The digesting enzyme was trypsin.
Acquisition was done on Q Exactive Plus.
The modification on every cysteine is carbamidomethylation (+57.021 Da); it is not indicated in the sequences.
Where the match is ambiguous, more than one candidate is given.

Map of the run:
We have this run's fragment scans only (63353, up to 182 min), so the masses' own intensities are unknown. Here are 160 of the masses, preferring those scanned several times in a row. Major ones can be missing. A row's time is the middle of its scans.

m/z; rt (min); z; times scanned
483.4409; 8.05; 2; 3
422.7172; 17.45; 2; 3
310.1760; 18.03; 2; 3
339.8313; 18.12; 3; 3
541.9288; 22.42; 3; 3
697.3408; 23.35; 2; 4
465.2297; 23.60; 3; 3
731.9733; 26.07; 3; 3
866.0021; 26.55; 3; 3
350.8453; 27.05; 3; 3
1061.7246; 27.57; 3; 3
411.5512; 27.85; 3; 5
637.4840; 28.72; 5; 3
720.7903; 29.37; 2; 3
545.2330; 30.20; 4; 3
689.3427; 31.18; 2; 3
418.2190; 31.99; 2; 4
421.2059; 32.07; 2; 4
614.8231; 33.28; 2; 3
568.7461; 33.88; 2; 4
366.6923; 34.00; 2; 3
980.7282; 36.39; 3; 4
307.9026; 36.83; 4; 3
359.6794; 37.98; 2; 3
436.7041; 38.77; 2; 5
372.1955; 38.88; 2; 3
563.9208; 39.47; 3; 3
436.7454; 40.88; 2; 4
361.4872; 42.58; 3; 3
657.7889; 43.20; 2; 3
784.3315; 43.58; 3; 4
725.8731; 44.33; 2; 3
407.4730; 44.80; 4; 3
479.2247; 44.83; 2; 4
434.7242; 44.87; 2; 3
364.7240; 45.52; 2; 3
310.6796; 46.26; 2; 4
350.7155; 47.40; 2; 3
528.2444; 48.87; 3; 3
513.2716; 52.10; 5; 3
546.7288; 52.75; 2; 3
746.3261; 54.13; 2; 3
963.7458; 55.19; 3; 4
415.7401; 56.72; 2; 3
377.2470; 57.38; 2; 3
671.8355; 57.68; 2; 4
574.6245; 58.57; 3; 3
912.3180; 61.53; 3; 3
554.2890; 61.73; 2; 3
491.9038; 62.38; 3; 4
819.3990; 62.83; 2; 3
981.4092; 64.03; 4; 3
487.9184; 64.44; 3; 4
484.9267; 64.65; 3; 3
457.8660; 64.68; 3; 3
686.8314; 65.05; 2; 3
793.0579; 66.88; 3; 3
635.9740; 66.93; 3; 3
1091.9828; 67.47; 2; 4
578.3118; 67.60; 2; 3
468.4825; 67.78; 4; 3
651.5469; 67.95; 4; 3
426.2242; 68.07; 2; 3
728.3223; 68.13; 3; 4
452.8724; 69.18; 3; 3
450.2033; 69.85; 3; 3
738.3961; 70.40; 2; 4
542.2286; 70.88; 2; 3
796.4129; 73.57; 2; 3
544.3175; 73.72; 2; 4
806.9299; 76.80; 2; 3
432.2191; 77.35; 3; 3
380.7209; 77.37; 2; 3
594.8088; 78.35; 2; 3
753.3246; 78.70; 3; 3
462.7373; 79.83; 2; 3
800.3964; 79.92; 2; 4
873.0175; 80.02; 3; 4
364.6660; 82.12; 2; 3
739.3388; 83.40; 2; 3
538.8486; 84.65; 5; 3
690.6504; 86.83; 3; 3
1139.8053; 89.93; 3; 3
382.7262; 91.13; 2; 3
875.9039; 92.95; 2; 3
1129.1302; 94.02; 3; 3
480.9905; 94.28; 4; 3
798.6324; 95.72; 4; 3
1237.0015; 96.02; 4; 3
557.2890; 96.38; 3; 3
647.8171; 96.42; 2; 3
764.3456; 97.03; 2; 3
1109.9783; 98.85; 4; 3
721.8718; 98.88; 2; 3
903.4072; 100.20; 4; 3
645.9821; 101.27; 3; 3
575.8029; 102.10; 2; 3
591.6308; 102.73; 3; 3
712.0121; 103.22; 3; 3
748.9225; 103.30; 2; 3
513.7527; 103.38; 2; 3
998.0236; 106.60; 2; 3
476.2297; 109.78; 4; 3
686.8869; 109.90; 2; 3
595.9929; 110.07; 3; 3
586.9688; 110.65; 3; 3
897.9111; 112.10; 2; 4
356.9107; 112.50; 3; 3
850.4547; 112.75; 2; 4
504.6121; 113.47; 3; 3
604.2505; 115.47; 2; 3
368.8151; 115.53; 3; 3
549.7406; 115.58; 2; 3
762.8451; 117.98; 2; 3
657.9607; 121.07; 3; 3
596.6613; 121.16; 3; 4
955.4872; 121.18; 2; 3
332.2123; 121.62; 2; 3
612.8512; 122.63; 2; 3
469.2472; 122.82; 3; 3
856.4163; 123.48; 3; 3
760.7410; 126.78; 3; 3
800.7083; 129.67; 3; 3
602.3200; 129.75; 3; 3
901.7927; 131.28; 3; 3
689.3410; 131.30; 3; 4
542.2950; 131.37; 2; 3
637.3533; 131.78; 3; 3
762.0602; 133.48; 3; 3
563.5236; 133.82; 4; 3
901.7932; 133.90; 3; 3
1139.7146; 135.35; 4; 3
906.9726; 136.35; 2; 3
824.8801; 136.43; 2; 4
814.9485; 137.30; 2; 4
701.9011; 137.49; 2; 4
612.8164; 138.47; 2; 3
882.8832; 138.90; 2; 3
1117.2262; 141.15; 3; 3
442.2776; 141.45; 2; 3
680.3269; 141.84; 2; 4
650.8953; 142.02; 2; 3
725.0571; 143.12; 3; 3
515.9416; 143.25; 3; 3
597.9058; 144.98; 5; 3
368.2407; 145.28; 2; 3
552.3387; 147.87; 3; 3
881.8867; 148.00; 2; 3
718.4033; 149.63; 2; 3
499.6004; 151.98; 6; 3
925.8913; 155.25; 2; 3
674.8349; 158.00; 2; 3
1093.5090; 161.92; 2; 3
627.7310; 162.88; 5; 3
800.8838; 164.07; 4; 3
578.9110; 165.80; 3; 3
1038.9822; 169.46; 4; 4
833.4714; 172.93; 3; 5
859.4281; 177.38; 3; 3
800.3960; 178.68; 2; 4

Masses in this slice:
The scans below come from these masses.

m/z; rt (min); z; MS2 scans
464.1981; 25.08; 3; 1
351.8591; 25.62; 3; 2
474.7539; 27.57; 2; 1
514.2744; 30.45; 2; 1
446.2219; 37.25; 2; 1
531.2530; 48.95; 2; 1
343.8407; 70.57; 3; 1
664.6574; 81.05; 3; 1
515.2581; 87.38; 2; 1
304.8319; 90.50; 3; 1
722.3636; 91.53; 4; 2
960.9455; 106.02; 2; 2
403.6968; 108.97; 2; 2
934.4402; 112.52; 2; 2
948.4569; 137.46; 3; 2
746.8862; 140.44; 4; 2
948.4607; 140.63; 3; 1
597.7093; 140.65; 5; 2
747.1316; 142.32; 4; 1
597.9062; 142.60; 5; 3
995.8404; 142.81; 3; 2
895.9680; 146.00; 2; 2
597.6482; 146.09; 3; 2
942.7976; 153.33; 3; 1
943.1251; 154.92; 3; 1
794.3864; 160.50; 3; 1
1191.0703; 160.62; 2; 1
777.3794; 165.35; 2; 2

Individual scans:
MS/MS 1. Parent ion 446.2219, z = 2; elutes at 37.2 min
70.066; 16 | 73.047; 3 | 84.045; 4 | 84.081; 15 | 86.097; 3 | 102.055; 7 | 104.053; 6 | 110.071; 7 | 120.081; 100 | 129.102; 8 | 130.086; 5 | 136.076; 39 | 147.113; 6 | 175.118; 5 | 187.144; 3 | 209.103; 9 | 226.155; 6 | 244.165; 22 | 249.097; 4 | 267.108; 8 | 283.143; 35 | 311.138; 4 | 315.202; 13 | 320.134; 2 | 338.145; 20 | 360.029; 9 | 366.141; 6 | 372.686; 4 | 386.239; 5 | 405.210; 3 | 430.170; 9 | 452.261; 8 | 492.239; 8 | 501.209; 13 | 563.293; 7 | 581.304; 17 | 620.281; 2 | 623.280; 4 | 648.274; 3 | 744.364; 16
Candidate: FYEHAPK
Confidence in the match: 99%
Peak assignments:
immonium P: 70.07
immonium E-H2O: 84.05
immonium K-NH3: 84.08
immonium E: 102.06
immonium H: 110.07
immonium F: 120.08
y1-H2O: 129.10
y1-NH3: 130.09
immonium Y: 136.08
y1: 147.11
internal-HA: 209.10
y2-H2O: 226.16
y2: 244.17
internal-EH-H2O: 249.10
internal-EH: 267.11
a2: 283.14
b2: 311.14
y3: 315.20
internal-EHA-H2O: 320.13
internal-EHA: 338.15
y6++: 372.69
internal-YEH: 430.17
y4: 452.26
internal-YEHA: 501.21
y5-H2O: 563.29
y5: 581.30
a5: 620.28
b5: 648.27
y6: 744.36

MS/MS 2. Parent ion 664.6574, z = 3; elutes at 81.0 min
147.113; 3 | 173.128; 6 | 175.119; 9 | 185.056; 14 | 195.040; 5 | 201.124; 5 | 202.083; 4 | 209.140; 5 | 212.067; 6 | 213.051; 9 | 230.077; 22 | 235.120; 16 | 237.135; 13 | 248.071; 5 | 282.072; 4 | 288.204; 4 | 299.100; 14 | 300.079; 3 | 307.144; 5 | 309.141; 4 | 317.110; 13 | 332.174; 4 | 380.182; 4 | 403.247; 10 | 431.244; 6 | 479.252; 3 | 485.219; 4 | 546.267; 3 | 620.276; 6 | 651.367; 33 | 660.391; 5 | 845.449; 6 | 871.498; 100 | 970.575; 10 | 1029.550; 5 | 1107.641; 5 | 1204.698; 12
Candidate: DNSCVDPPHVPNATIVTR
Confidence in the match: 99%
Peak assignments:
internal-VT-CO: 173.13
y1: 175.12
internal-VT: 201.12
a2: 202.08
internal-HV-CO: 209.14
b2-H2O: 212.07
b2-NH3: 213.05
b2: 230.08
internal-PH: 235.12
internal-HV: 237.14
internal-SC: 248.07
b3-H2O: 299.10
b3-NH3: 300.08
b3: 317.11
internal-PPH: 332.17
internal-PPHV: 431.24
y12++: 651.37
y6: 660.39
y8: 871.50
y9: 970.58
y10: 1107.64
y11: 1204.70

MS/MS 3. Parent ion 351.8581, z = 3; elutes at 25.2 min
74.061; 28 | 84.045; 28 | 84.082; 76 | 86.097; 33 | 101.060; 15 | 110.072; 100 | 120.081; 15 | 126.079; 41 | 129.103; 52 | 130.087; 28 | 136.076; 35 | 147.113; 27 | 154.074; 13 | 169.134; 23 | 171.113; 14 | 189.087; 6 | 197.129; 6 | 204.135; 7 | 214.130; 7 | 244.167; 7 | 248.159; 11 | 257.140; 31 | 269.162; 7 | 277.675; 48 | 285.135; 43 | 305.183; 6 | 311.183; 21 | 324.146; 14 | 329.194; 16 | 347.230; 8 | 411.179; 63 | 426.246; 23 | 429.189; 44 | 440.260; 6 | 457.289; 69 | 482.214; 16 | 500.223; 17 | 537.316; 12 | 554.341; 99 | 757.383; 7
Candidate: HFGSAPGRPK
Confidence in the match: 99%
Peak assignments:
y1++: 74.06
immonium K-NH3: 84.08
immonium H: 110.07
immonium F: 120.08
y1-H2O: 129.10
y1-NH3: 130.09
y1: 147.11
internal-GR: 214.13
y2: 244.17
a2: 257.14
y5-NH3++: 269.16
y5++: 277.68
b2: 285.14
internal-PGR: 311.18
b3-H2O: 324.15
b4-H2O: 411.18
b4: 429.19
y4-NH3: 440.26
y4: 457.29
b5-H2O: 482.21
b5: 500.22
y5-NH3: 537.32
y5: 554.34

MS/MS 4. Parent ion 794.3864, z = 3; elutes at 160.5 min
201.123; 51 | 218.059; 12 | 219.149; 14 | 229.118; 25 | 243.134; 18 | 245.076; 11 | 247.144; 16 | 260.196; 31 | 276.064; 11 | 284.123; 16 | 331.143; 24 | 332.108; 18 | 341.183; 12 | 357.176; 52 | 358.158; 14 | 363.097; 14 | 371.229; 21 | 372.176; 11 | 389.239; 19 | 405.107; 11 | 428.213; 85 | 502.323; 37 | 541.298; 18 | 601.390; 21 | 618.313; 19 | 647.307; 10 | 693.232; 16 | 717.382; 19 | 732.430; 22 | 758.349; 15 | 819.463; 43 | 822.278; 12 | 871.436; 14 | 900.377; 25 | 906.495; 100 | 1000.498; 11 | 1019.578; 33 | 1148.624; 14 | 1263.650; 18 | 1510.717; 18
Candidate: DLQAICGLSCDELSSMVLELK
Confidence in the match: 99%
Peak assignments:
a2: 201.12
internal-CG: 218.06
b2: 229.12
internal-EL: 243.13
internal-DE: 245.08
y2: 260.20
internal-CD: 276.06
internal-ICG: 331.14
b3: 357.18
internal-DEL: 358.16
internal-SCD: 363.10
y3-H2O: 371.23
y3: 389.24
internal-CDE: 405.11
b4: 428.21
y4: 502.32
b5: 541.30
y5: 601.39
y6: 732.43
b7: 758.35
y7: 819.46
b8: 871.44
y8: 906.50
y9: 1019.58
y10: 1148.62
y11: 1263.65
y13: 1510.72

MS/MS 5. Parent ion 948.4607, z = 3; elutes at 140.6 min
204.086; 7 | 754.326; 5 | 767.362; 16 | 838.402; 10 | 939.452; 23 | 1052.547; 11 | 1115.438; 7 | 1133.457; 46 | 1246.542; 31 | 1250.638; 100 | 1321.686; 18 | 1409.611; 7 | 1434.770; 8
Candidate: LPQGCAEQ(+0.98)TM(+15.99)IYLAPTLTASNYLDR
Confidence in the match: 40%
Also possible: LPQ(+0.98)GCAEQTM(+15.99)IYLAPTLTASNYLDR [35%]; LPQGCAEQTM(+15.99)IYLAPTLTASNYLDR via the M+1 peak [5%]; none of these [20%]
Peak assignments for the first candidate:
y6: 767.36
y7: 838.40
y8: 939.45
y9: 1052.55
b10-H2O: 1115.44
b10: 1133.46
b11: 1246.54
y11: 1250.64
y12: 1321.69
b12: 1409.61
y13: 1434.77

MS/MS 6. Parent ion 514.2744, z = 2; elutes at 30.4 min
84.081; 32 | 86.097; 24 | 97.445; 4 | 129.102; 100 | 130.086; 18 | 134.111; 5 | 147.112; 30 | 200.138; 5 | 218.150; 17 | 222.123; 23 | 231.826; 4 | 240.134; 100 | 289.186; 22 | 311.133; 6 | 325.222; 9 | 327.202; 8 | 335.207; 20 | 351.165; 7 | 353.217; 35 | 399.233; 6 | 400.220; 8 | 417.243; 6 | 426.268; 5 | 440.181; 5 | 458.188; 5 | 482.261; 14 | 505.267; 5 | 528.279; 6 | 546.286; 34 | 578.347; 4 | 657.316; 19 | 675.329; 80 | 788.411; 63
Candidate: (-17.03)-QKIEEQAAK
Confidence in the match: 99%
Peak assignments:
immonium K-NH3: 84.08
immonium L/I: 86.10
y1-H2O: 129.10
y1-NH3: 130.09
y1: 147.11
y2-H2O: 200.14
y2: 218.15
b2-H2O: 222.12
b2: 240.13
y3: 289.19
a3: 325.22
b3-H2O: 335.21
b3: 353.22
y4-H2O: 399.23
y4-NH3: 400.22
y4: 417.24
internal-EEQA: 458.19
b4: 482.26
parent-H2O++: 505.27
y5-H2O: 528.28
y5: 546.29
y6-H2O: 657.32
y6: 675.33
y7: 788.41

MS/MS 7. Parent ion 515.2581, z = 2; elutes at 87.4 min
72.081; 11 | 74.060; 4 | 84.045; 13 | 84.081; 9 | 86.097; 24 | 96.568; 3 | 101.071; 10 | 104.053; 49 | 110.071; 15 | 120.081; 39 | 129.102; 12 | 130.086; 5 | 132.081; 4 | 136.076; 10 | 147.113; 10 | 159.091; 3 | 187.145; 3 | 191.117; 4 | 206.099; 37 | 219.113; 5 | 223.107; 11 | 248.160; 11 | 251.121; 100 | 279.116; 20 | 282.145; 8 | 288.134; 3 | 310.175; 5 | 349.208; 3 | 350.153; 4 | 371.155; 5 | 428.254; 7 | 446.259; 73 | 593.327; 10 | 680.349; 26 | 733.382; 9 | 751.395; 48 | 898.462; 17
Candidate: MFASFPTTK
Confidence in the match: 99%
Peak assignments:
immonium T: 74.06
immonium K-NH3: 84.08
immonium M: 104.05
immonium F: 120.08
y1-H2O: 129.10
y1-NH3: 130.09
y1: 147.11
internal-FA-CO: 191.12
internal-FA: 219.11
y2: 248.16
a2: 251.12
b2: 279.12
y3: 349.21
b3: 350.15
y4-H2O: 428.25
y4: 446.26
y5: 593.33
y7-H2O: 733.38
y7: 751.40
y8: 898.46

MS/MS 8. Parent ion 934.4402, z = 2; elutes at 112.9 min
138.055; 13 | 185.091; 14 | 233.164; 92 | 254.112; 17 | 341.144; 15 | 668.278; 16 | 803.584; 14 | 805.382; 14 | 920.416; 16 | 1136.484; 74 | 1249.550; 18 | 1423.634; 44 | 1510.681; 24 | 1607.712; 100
Candidate: FIPSSSLSEDREDCIL
Confidence in the match: 90%
Peak assignments:
internal-PS: 185.09
a2: 233.16
y6: 805.38
y7: 920.42
y9: 1136.48
y10: 1249.55
y12: 1423.63
y13: 1510.68
y14: 1607.71

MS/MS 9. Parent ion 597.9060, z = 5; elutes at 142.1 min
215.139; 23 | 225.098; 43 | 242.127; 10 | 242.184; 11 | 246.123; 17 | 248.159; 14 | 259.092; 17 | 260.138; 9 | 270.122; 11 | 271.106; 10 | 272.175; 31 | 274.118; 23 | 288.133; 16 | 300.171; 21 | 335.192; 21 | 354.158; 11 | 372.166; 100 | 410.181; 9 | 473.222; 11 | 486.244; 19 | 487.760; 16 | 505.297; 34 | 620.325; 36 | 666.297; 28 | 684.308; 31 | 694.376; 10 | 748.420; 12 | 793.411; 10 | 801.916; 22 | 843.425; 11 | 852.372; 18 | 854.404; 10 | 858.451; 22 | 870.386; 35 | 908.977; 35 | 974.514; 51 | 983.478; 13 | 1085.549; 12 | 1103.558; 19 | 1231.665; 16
Candidate: SHFPQSWLWTIEELKEPEKN(+0.98)GISTK
Confidence in the match: 99%
Peak assignments:
internal-TI: 215.14
b2: 225.10
internal-LK: 242.18
internal-SW-CO: 246.12
y2: 248.16
internal-EE: 259.09
internal-WT-CO: 260.14
internal-WT-H2O: 270.12
internal-WL-CO: 272.18
internal-SW: 274.12
internal-WT: 288.13
internal-WL: 300.17
y3: 335.19
b3-H2O: 354.16
b3: 372.17
internal-TIEE: 473.22
y9++: 487.76
y5: 505.30
y6: 620.33
b6-H2O: 666.30
b6: 684.31
y7: 748.42
y14++: 801.92
b7-H2O: 852.37
y15++: 858.45
b7: 870.39
y16++: 908.98
y9: 974.51
b8: 983.48
y10-H2O: 1085.55
y10: 1103.56
y11: 1231.67

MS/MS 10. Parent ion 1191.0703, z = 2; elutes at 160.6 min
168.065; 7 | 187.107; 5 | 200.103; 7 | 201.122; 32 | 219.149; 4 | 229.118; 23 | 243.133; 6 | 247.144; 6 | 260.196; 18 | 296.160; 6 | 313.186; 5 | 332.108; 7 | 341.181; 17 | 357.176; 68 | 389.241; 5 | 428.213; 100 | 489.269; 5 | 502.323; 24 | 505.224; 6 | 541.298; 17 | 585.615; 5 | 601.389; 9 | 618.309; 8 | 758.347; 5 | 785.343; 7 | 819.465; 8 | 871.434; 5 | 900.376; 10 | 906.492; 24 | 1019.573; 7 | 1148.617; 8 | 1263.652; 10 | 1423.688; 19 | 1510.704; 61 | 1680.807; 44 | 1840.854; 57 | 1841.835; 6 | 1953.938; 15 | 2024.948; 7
Same neutral mass as scan 4, in a different charge state and at about the same time. Shared peaks include scan 4's y4, y5, y7, y8, y9, y10, y11 and y13.
Candidate: DLQAICGLSCDELSSMVLELK
Confidence in the match: 99%
Peak assignments:
internal-QA: 200.10
a2: 201.12
b2: 229.12
internal-EL: 243.13
y2: 260.20
internal-LQA: 313.19
b3: 357.18
y3: 389.24
b4: 428.21
y4: 502.32
b5: 541.30
y5: 601.39
b7: 758.35
y7: 819.47
b8: 871.43
y8: 906.49
y9: 1019.57
y10: 1148.62
y11: 1263.65
y12: 1423.69
y13: 1510.70
y15: 1680.81
y16: 1840.85
y17: 1953.94
y18: 2024.95

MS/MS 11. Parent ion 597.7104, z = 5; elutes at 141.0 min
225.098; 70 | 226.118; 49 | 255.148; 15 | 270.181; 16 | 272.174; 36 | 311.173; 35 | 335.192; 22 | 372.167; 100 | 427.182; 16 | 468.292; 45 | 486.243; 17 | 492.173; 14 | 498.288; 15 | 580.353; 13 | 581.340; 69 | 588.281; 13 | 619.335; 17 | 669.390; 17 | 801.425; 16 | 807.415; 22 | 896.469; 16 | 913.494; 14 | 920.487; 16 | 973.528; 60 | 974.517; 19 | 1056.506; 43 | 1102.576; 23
Against scan 9, this peptide measures about 0.98 Da lighter. The peaks in common include scan 9's b2, b3 and y3. Moved by the same mass, divided by the ion's charge: scan 9's y6 to 619.34, y9 to 973.53, y10 to 1102.58, y14++ to 801.43.
Candidate: SHFPQSWLWTIEELKEPEKNGISTK
Confidence in the match: 90%
Peak assignments:
b2: 225.10
y3: 335.19
b3: 372.17
b7-NH3++: 427.18
y6: 619.34
y14++: 801.43
y9: 973.53
y10: 1102.58

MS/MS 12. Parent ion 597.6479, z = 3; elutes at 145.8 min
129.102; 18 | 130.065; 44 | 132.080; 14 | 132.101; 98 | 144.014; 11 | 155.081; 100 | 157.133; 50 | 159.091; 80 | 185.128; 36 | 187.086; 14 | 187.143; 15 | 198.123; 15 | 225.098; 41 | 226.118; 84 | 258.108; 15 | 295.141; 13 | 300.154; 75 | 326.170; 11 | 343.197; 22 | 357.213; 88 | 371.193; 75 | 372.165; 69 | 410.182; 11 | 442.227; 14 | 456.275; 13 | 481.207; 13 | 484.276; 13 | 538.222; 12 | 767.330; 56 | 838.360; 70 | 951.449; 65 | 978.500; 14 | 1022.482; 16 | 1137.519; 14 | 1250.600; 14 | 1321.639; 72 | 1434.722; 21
Candidate: IADALASAAGHLDDLPGAL
Confidence in the match: 90%
Peak assignments:
y1: 132.10
a2: 157.13
b2: 185.13
internal-PGA: 226.12
internal-ADA: 258.11
b3: 300.15
internal-DLP: 326.17
a4: 343.20
y4: 357.21
b4: 371.19
internal-HLDD: 481.21
b5: 484.28
b11: 978.50
b14: 1321.64
b15: 1434.72

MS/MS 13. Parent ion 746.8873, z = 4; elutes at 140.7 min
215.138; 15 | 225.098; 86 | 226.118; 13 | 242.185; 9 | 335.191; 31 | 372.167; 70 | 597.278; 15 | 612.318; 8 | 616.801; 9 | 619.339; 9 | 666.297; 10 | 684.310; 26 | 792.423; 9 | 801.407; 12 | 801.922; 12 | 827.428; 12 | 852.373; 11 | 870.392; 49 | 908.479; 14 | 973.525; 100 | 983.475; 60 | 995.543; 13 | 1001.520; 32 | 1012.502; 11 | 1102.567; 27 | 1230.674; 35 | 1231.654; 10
The same neutral mass as scan 11, at another charge and at about the same time. Recurring here: scan 11's b2, b3, y3, y6, y9, y10 and y14++.
Candidate: SHFPQSWLWTIEELKEPEKNGISTK
Confidence in the match: 99%
Peak assignments:
internal-TI: 215.14
b2: 225.10
internal-PQ: 226.12
internal-LK: 242.19
y3: 335.19
b3: 372.17
b5: 597.28
y6: 619.34
b6-H2O: 666.30
b6: 684.31
y14-H2O++: 792.42
y14++: 801.41
b20+++: 827.43
b7-H2O: 852.37
b7: 870.39
y16++: 908.48
y9: 973.53
b8: 983.48
y17++: 1001.52
y10: 1102.57
y11: 1230.67

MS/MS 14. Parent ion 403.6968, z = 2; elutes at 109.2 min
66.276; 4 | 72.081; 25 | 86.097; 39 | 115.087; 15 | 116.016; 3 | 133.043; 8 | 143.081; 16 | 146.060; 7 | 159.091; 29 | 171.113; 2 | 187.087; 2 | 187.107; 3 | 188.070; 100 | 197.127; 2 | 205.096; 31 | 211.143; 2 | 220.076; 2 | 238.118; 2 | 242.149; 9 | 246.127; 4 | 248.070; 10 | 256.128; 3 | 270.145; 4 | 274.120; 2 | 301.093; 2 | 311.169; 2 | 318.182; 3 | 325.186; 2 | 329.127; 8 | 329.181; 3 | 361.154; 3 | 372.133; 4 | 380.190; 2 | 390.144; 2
Candidate: AAVSCLW
Confidence in the match: 95%
Peak assignments:
immonium V: 72.08
immonium L/I: 86.10
a2: 115.09
immonium C(cam): 133.04
b2: 143.08
immonium W: 159.09
internal-AV: 171.11
y1-H2O: 187.09
internal-VS: 187.11
y1: 205.10
internal-SC-CO: 220.08
b3: 242.15
internal-CL-CO: 246.13
internal-SC: 248.07
internal-CL: 274.12
b4-H2O: 311.17
y2: 318.18
b4: 329.18
internal-SCL: 361.15

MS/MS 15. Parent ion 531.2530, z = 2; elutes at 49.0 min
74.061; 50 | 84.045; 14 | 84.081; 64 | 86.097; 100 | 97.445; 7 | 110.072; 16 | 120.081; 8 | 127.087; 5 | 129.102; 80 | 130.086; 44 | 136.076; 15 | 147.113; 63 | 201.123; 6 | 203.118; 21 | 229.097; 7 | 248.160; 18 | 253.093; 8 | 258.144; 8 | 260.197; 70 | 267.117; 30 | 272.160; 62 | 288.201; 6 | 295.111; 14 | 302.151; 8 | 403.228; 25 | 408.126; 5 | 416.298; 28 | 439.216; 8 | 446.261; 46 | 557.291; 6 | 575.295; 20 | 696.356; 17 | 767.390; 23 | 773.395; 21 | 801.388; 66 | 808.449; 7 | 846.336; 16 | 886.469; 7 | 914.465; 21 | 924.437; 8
Candidate: none found

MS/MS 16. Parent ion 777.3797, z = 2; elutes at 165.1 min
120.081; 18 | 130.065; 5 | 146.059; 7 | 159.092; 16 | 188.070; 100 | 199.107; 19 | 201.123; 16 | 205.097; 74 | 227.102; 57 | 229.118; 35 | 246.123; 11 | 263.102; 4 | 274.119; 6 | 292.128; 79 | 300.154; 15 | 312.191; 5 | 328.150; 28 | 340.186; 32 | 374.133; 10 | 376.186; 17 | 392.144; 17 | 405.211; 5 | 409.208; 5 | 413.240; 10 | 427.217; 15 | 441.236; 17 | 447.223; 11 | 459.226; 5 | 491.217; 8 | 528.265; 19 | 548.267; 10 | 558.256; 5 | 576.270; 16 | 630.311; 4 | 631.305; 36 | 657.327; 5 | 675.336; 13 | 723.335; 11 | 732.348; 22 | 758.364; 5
Candidate: VEFDLAFTPEISW
Confidence in the match: 99%
Peak assignments:
immonium F: 120.08
immonium W: 159.09
internal-TP: 199.11
a2: 201.12
y1: 205.10
internal-PE: 227.10
b2: 229.12
internal-FD: 263.10
y2-H2O: 274.12
y2: 292.13
internal-DLA: 300.15
internal-TPE: 328.15
internal-PEI: 340.19
internal-EFD-H2O: 374.13
b3: 376.19
internal-EFD: 392.14
y3: 405.21
internal-PEIS: 427.22
internal-TPEI: 441.24
internal-FDLA: 447.22
b4: 491.22
y5: 631.31
b6-H2O: 657.33
b6: 675.34
y6: 732.35

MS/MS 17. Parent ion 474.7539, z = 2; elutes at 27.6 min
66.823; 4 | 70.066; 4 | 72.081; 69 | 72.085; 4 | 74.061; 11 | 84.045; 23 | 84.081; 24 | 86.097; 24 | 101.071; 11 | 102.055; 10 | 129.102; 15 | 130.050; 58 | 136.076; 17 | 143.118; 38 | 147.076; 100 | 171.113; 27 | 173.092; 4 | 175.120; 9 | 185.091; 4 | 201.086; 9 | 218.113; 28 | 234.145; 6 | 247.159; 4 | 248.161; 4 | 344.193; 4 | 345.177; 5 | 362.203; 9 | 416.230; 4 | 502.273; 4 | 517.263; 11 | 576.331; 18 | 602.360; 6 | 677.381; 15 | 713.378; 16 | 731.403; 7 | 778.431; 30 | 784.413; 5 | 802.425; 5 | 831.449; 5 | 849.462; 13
Candidate: KASETLTAQ
Confidence in the match: 65%
Also possible: none of these [35%]
Peak assignments:
immonium T: 74.06
immonium E-H2O: 84.05
immonium K-NH3: 84.08
immonium L/I: 86.10
immonium Q: 101.07
immonium E: 102.06
y1-NH3: 130.05
y1: 147.08
y2-NH3: 201.09
y2: 218.11
b5: 517.26
b7-H2O: 713.38
b7: 731.40
b8-H2O: 784.41
b8: 802.43

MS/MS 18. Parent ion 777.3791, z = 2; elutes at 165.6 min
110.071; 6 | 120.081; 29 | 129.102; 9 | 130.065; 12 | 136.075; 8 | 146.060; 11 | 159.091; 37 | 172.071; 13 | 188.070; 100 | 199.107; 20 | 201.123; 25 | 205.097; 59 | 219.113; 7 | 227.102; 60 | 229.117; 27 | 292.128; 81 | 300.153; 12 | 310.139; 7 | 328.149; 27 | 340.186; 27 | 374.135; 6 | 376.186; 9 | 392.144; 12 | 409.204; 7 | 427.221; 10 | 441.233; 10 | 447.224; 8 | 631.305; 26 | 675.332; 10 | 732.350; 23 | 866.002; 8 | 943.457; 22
Same precursor as scan 16. Shared peaks include that scan's b2, b3, b6, y1, y2, y5 and y6.
Candidate: VEFDLAFTPEISW
Confidence in the match: 99%
Peak assignments:
immonium F: 120.08
immonium W: 159.09
internal-TP: 199.11
a2: 201.12
y1: 205.10
internal-AF: 219.11
internal-PE: 227.10
b2: 229.12
y2: 292.13
internal-DLA: 300.15
internal-TPE-H2O: 310.14
internal-TPE: 328.15
internal-PEI: 340.19
internal-EFD-H2O: 374.14
b3: 376.19
internal-EFD: 392.14
internal-TPEI: 441.23
internal-FDLA: 447.22
y5: 631.31
b6: 675.33
y6: 732.35

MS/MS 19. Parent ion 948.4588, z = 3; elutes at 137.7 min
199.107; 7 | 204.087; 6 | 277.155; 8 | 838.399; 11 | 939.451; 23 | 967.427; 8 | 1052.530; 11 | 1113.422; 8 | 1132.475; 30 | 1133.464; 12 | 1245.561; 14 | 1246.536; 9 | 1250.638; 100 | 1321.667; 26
Candidate: LPQGCAEQTM(+15.99)IYLAPTLTASNYLDR via the M+1 peak
Confidence in the match: 60%
Also possible: LPQGCAEQ(+0.98)TM(+15.99)IYLAPTLTASNYLDR [15%]; LPQ(+0.98)GCAEQTM(+15.99)IYLAPTLTASNYLDR [15%]
Peak assignments for the first candidate:
internal-PT: 199.11
internal-IY: 277.16
y7: 838.40
y8: 939.45
b9-H2O: 967.43
y9: 1052.53
b10: 1132.48
b11: 1245.56
y11: 1250.64
y12: 1321.67

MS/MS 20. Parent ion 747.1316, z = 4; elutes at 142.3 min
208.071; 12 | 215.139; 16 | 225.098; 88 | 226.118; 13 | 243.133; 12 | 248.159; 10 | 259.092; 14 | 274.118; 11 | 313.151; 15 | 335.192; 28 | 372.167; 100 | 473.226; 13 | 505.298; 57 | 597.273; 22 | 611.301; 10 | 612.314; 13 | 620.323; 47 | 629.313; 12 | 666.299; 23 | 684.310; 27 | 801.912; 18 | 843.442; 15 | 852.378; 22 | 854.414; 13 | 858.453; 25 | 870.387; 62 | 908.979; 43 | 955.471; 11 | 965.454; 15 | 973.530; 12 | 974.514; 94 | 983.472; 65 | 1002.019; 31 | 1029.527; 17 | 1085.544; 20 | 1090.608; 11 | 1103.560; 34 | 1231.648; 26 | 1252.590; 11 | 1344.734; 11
The same neutral mass as scan 9, at another charge and at about the same time. The peaks in common include that scan's y5, y6, y9, y10, y11, y14++, y15++ and y16++.
Candidate: SHFPQSWLWTIEELKEPEKN(+0.98)GISTK
Confidence in the match: 99%
Peak assignments:
internal-TI: 215.14
b2: 225.10
internal-PQ: 226.12
internal-IE: 243.13
y2: 248.16
internal-EE: 259.09
internal-SW: 274.12
internal-PQS: 313.15
y3: 335.19
b3: 372.17
internal-TIEE: 473.23
y5: 505.30
b5: 597.27
internal-PQSWL: 612.31
y6: 620.32
b6-H2O: 666.30
b6: 684.31
y14++: 801.91
b7-H2O: 852.38
y15++: 858.45
b7: 870.39
y16++: 908.98
a8: 955.47
b8-H2O: 965.45
y9: 974.51
b8: 983.47
y17++: 1002.02
y10-H2O: 1085.54
y10: 1103.56
y11: 1231.65
b10-H2O: 1252.59
y12: 1344.73

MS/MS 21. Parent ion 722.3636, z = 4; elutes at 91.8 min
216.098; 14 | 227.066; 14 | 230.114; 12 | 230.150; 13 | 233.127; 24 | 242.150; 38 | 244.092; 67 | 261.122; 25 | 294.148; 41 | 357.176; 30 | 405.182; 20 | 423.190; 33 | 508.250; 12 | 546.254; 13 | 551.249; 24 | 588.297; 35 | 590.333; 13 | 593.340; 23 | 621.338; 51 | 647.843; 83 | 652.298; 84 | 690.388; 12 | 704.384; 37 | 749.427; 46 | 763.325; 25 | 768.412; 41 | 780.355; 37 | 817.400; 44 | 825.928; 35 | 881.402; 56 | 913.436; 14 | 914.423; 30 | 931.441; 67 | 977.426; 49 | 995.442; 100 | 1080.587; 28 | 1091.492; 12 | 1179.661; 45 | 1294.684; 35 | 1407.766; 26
Candidate: LQEHLKPYAVDLQDQINTQTQEM(+15.99)K
Confidence in the match: 99%
Peak assignments:
internal-NT: 216.10
internal-TQ: 230.11
y2-CH4SO: 230.15
internal-PY-CO: 233.13
b2: 242.15
internal-QD: 244.09
internal-PY: 261.12
y2: 294.15
internal-DLQ: 357.18
y3-H2O: 405.18
y3: 423.19
b4: 508.25
y9-NH3++: 546.25
y4: 551.25
y5-CH4SO: 588.30
b10++: 590.33
a5: 593.34
b5: 621.34
b11++: 647.84
y5: 652.30
b12++: 704.38
b6: 749.43
y6-NH3: 763.33
b13++: 768.41
y6: 780.36
y7-CH4SO: 817.40
b14++: 825.93
y7: 881.40
y8-CH4SO: 931.44
y8-H2O: 977.43
y8: 995.44
b9: 1080.59
y9-NH3: 1091.49
b10: 1179.66
b11: 1294.68
b12: 1407.77

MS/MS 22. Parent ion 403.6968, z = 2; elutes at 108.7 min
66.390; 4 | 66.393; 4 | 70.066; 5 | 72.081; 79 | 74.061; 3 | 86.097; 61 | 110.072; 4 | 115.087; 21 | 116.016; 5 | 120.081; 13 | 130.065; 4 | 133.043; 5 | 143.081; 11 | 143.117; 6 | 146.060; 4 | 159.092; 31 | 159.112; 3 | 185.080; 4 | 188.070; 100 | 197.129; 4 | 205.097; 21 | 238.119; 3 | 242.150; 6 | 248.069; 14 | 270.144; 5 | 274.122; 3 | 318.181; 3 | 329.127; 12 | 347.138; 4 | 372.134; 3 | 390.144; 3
Candidate: no reliable match

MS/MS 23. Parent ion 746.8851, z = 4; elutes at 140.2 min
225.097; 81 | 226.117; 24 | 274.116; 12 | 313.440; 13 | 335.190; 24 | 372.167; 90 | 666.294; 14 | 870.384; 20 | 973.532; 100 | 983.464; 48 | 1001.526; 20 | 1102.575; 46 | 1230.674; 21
The same neutral mass as scan 11, in a different charge state. Shared peaks include scan 11's b2, b3, y3, y9 and y10.
Candidate: SHFPQSWLWTIEELKEPEKNGISTK
Confidence in the match: 90%
Peak assignments:
b2: 225.10
internal-PQ: 226.12
internal-SW: 274.12
y3: 335.19
b3: 372.17
b6-H2O: 666.29
b7: 870.38
y9: 973.53
b8: 983.46
y17++: 1001.53
y10: 1102.58
y11: 1230.67

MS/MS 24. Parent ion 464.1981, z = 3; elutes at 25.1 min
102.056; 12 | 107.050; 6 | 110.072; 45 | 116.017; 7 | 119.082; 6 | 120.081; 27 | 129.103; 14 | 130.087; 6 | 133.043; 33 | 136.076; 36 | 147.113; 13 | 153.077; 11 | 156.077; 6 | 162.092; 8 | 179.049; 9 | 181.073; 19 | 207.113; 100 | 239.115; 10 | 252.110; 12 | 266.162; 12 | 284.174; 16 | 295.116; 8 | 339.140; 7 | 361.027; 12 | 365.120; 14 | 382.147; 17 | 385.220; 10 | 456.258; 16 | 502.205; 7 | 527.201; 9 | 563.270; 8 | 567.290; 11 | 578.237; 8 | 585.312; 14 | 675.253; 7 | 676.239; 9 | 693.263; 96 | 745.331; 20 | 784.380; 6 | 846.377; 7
Candidate: (+43.01)-HNSYTCEATHK
Confidence in the match: 90%
Peak assignments:
immonium E: 102.06
immonium H: 110.07
y1-H2O: 129.10
y1-NH3: 130.09
immonium C(cam): 133.04
immonium Y: 136.08
y1: 147.11
a1: 153.08
b1: 181.07
y2-H2O: 266.16
y2: 284.17
b2: 295.12
b3-NH3: 365.12
b3: 382.15
y3: 385.22
y4: 456.26
b4-H2O: 527.20
y5-H2O: 567.29
y6: 745.33
y7: 846.38

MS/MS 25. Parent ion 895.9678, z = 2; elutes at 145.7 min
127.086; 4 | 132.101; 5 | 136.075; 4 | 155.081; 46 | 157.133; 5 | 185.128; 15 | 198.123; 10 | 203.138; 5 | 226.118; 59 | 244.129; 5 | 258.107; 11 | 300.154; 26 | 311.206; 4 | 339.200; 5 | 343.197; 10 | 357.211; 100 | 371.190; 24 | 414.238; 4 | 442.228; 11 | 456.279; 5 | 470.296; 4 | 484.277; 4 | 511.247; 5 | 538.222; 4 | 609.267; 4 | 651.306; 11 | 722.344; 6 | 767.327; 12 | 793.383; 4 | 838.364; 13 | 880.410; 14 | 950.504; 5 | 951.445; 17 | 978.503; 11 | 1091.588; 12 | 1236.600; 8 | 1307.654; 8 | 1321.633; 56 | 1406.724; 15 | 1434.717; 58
Same neutral mass as scan 12, at another charge and at about the same time. Recurring here: scan 12's b3, b4, b5, b11, b14, b15, y1 and y4.
Candidate: IADALASAAGHLDDLPGAL
Confidence in the match: 99%
Peak assignments:
internal-PG-CO: 127.09
y1: 132.10
internal-PG: 155.08
a2: 157.13
b2: 185.13
y2: 203.14
internal-PGA: 226.12
internal-ADA: 258.11
b3: 300.15
y4-H2O: 339.20
a4: 343.20
y4: 357.21
b4: 371.19
a5: 456.28
y5: 470.30
b5: 484.28
a11: 950.50
b11: 978.50
b12: 1091.59
y14: 1307.65
b14: 1321.63
a15: 1406.72
b15: 1434.72

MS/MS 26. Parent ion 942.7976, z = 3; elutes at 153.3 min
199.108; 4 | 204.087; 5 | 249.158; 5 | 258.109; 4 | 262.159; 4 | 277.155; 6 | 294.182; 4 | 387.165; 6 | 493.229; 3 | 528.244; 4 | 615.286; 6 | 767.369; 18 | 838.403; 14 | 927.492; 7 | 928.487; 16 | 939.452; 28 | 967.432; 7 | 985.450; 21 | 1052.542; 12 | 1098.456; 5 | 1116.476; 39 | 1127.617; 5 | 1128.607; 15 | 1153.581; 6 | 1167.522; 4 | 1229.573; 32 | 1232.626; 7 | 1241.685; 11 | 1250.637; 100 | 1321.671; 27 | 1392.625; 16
Candidate: LPQGCAEQTMIYLAPTLTASNYLDR
Confidence in the match: 90%
Peak assignments:
internal-PT: 199.11
internal-IY-CO: 249.16
internal-EQ: 258.11
internal-IY: 277.16
y6: 767.37
y7: 838.40
y8: 939.45
b9-H2O: 967.43
b9: 985.45
y9: 1052.54
b10-H2O: 1098.46
b10: 1116.48
y10: 1153.58
b11: 1229.57
y11-H2O: 1232.63
y11: 1250.64
y12: 1321.67
b12: 1392.63

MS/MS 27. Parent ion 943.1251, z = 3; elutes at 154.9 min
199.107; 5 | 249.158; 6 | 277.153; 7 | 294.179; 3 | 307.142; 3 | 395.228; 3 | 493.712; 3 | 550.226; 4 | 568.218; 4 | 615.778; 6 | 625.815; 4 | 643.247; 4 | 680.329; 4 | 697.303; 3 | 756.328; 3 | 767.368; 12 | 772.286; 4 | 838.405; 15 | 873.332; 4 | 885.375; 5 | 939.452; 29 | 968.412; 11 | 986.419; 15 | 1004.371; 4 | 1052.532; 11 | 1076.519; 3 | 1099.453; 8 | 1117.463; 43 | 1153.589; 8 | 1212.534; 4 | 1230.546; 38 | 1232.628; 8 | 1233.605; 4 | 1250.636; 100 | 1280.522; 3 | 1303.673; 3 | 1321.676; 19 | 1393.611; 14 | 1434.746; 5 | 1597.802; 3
Against scan 26, this peptide measures about 0.98 Da heavier. Shared peaks include that scan's y6, y7, y8, y9, y10, y11 and y12. Moved by the same mass: scan 26's b9 to 986.42, b10 to 1117.46, b11 to 1230.55, b12 to 1393.61.
Candidate: LPQGCAEQ(+0.98)TMIYLAPTLTASNYLDR
Confidence in the match: 80%
Also possible: LPQ(+0.98)GCAEQTMIYLAPTLTASNYLDR [10%]
Peak assignments for the first candidate:
internal-PT: 199.11
internal-IY-CO: 249.16
internal-IY: 277.15
y11++: 625.82
internal-PQGCAE: 643.25
y5: 680.33
b7: 756.33
y6: 767.37
y7: 838.41
b8: 885.38
y8: 939.45
b9-H2O: 968.41
b9: 986.42
y9: 1052.53
b10-H2O: 1099.45
b10: 1117.46
y10: 1153.59
b11-H2O: 1212.53
b11: 1230.55
y11-H2O: 1232.63
y11-NH3: 1233.61
y11: 1250.64
y12-H2O: 1303.67
y12: 1321.68
b12: 1393.61
y13: 1434.75
y14: 1597.80

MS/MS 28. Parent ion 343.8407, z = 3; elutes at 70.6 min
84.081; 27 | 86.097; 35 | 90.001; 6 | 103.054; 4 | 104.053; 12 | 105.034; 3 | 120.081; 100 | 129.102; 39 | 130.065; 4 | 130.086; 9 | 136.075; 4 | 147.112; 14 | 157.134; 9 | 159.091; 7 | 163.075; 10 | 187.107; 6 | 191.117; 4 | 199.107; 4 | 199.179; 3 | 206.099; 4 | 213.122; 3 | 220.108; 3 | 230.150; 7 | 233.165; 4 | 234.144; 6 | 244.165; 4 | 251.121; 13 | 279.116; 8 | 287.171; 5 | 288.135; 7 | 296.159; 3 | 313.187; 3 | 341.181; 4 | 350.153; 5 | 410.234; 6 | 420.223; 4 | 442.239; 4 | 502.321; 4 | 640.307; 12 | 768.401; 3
The same neutral mass as scan 7, in a different charge state, but 17 min earlier. Recurring here: that scan's b2, b3 and y1.
Candidate: MFASFPTTK
Confidence in the match: 85%
Also possible: none of these [15%]
Peak assignments:
immonium K-NH3: 84.08
immonium M: 104.05
immonium F: 120.08
y1-H2O: 129.10
y1-NH3: 130.09
y1: 147.11
internal-PT: 199.11
y2-H2O: 230.15
a2: 251.12
b2: 279.12
b3: 350.15

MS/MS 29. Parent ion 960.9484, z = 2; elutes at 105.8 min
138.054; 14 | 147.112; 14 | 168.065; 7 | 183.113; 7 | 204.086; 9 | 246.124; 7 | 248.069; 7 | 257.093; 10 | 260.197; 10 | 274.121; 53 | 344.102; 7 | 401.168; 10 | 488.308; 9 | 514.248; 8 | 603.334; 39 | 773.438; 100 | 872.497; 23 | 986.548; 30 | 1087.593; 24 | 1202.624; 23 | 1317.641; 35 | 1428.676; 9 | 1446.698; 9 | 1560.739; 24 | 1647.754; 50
Candidate: ICSNEDDTNVGIDDIIK
Confidence in the match: 99%
Peak assignments:
y1: 147.11
a2: 246.12
internal-CS: 248.07
y2: 260.20
b2: 274.12
internal-GIDD: 401.17
y4: 488.31
y5: 603.33
y7: 773.44
y8: 872.50
y9: 986.55
y10: 1087.59
y11: 1202.62
y12: 1317.64
y13-H2O: 1428.68
y13: 1446.70
y14: 1560.74
y15: 1647.75

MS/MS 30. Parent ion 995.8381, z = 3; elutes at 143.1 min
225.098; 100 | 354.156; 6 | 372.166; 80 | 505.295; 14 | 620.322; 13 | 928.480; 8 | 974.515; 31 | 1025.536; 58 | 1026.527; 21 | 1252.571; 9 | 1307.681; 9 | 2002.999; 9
Same neutral mass as scan 9, at another charge. The peaks in common include scan 9's b2, b3, y5, y6 and y9.
Candidate: SHFPQSWLWTIEELKEPEKN(+0.98)GISTK
Confidence in the match: 90%
Peak assignments:
b2: 225.10
b3-H2O: 354.16
b3: 372.17
y5: 505.30
y6: 620.32
y9: 974.52
b10-H2O: 1252.57
y22++: 1307.68
y17: 2003.00

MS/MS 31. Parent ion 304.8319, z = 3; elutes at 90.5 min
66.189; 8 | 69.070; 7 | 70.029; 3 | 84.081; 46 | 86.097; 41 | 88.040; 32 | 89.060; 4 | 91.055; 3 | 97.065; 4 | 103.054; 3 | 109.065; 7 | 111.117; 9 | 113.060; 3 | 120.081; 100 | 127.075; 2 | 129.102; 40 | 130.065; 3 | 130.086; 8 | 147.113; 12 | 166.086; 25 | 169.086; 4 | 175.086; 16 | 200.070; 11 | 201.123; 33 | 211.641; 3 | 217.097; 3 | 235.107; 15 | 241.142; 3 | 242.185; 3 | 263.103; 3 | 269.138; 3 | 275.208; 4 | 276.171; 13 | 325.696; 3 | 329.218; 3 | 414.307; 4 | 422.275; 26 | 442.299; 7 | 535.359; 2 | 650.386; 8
Candidate: DFDIFKK
Confidence in the match: 99%
Peak assignments:
immonium K-NH3: 84.08
immonium L/I: 86.10
a1: 88.04
immonium F: 120.08
y1-H2O: 129.10
y1-NH3: 130.09
y1: 147.11
y3++: 211.64
a2: 235.11
b2: 263.10
y2: 275.21
internal-FK: 276.17
y5++: 325.70
y3: 422.28
y4: 535.36
y5: 650.39

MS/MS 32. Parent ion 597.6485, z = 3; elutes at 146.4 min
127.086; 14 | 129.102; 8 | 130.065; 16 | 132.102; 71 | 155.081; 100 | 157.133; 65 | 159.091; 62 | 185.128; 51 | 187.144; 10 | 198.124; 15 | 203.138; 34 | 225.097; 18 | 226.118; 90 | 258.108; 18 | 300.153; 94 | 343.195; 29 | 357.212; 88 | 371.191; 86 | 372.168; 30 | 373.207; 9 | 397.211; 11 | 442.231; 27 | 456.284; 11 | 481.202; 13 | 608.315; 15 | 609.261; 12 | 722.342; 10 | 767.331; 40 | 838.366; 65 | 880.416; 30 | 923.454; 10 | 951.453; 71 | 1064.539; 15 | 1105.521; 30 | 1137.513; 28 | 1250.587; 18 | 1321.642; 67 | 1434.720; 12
Same precursor as scan 12. The peaks in common include scan 12's b2, b3, b4, b14, b15, y1 and y4.
Candidate: IADALASAAGHLDDLPGAL
Confidence in the match: 90%
Peak assignments:
internal-PG-CO: 127.09
y1: 132.10
internal-PG: 155.08
a2: 157.13
b2: 185.13
y2: 203.14
internal-PGA: 226.12
internal-ADA: 258.11
b3: 300.15
a4: 343.20
y4: 357.21
b4: 371.19
internal-HLDD: 481.20
b14: 1321.64
b15: 1434.72

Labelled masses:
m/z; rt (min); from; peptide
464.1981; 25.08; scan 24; (+43.01)-HNSYTCEATHK
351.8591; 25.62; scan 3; HFGSAPGRPK
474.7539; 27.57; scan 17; KASETLTAQ (uncertain)
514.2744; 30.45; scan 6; (-17.03)-QKIEEQAAK
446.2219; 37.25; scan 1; FYEHAPK
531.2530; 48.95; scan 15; unknown
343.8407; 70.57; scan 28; MFASFPTTK
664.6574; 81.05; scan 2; DNSCVDPPHVPNATIVTR
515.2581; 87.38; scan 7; MFASFPTTK
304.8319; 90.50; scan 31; DFDIFKK
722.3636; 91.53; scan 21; LQEHLKPYAVDLQDQINTQTQEM(+15.99)K
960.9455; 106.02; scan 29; ICSNEDDTNVGIDDIIK
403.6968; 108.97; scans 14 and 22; AAVSCLW
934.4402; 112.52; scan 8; FIPSSSLSEDREDCIL
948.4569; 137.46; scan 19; LPQGCAEQTM(+15.99)IYLAPTLTASNYLDR via the M+1 peak (uncertain)
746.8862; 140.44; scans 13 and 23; SHFPQSWLWTIEELKEPEKNGISTK
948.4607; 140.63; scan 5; LPQGCAEQ(+0.98)TM(+15.99)IYLAPTLTASNYLDR (only a guess)
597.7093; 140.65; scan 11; SHFPQSWLWTIEELKEPEKNGISTK
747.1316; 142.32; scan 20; SHFPQSWLWTIEELKEPEKN(+0.98)GISTK
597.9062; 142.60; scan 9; SHFPQSWLWTIEELKEPEKN(+0.98)GISTK
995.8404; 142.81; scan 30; SHFPQSWLWTIEELKEPEKN(+0.98)GISTK
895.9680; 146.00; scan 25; IADALASAAGHLDDLPGAL
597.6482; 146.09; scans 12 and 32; IADALASAAGHLDDLPGAL
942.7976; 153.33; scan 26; LPQGCAEQTMIYLAPTLTASNYLDR
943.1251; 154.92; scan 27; LPQGCAEQ(+0.98)TMIYLAPTLTASNYLDR (site uncertain)
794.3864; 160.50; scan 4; DLQAICGLSCDELSSMVLELK
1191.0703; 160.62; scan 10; DLQAICGLSCDELSSMVLELK
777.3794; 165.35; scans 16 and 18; VEFDLAFTPEISW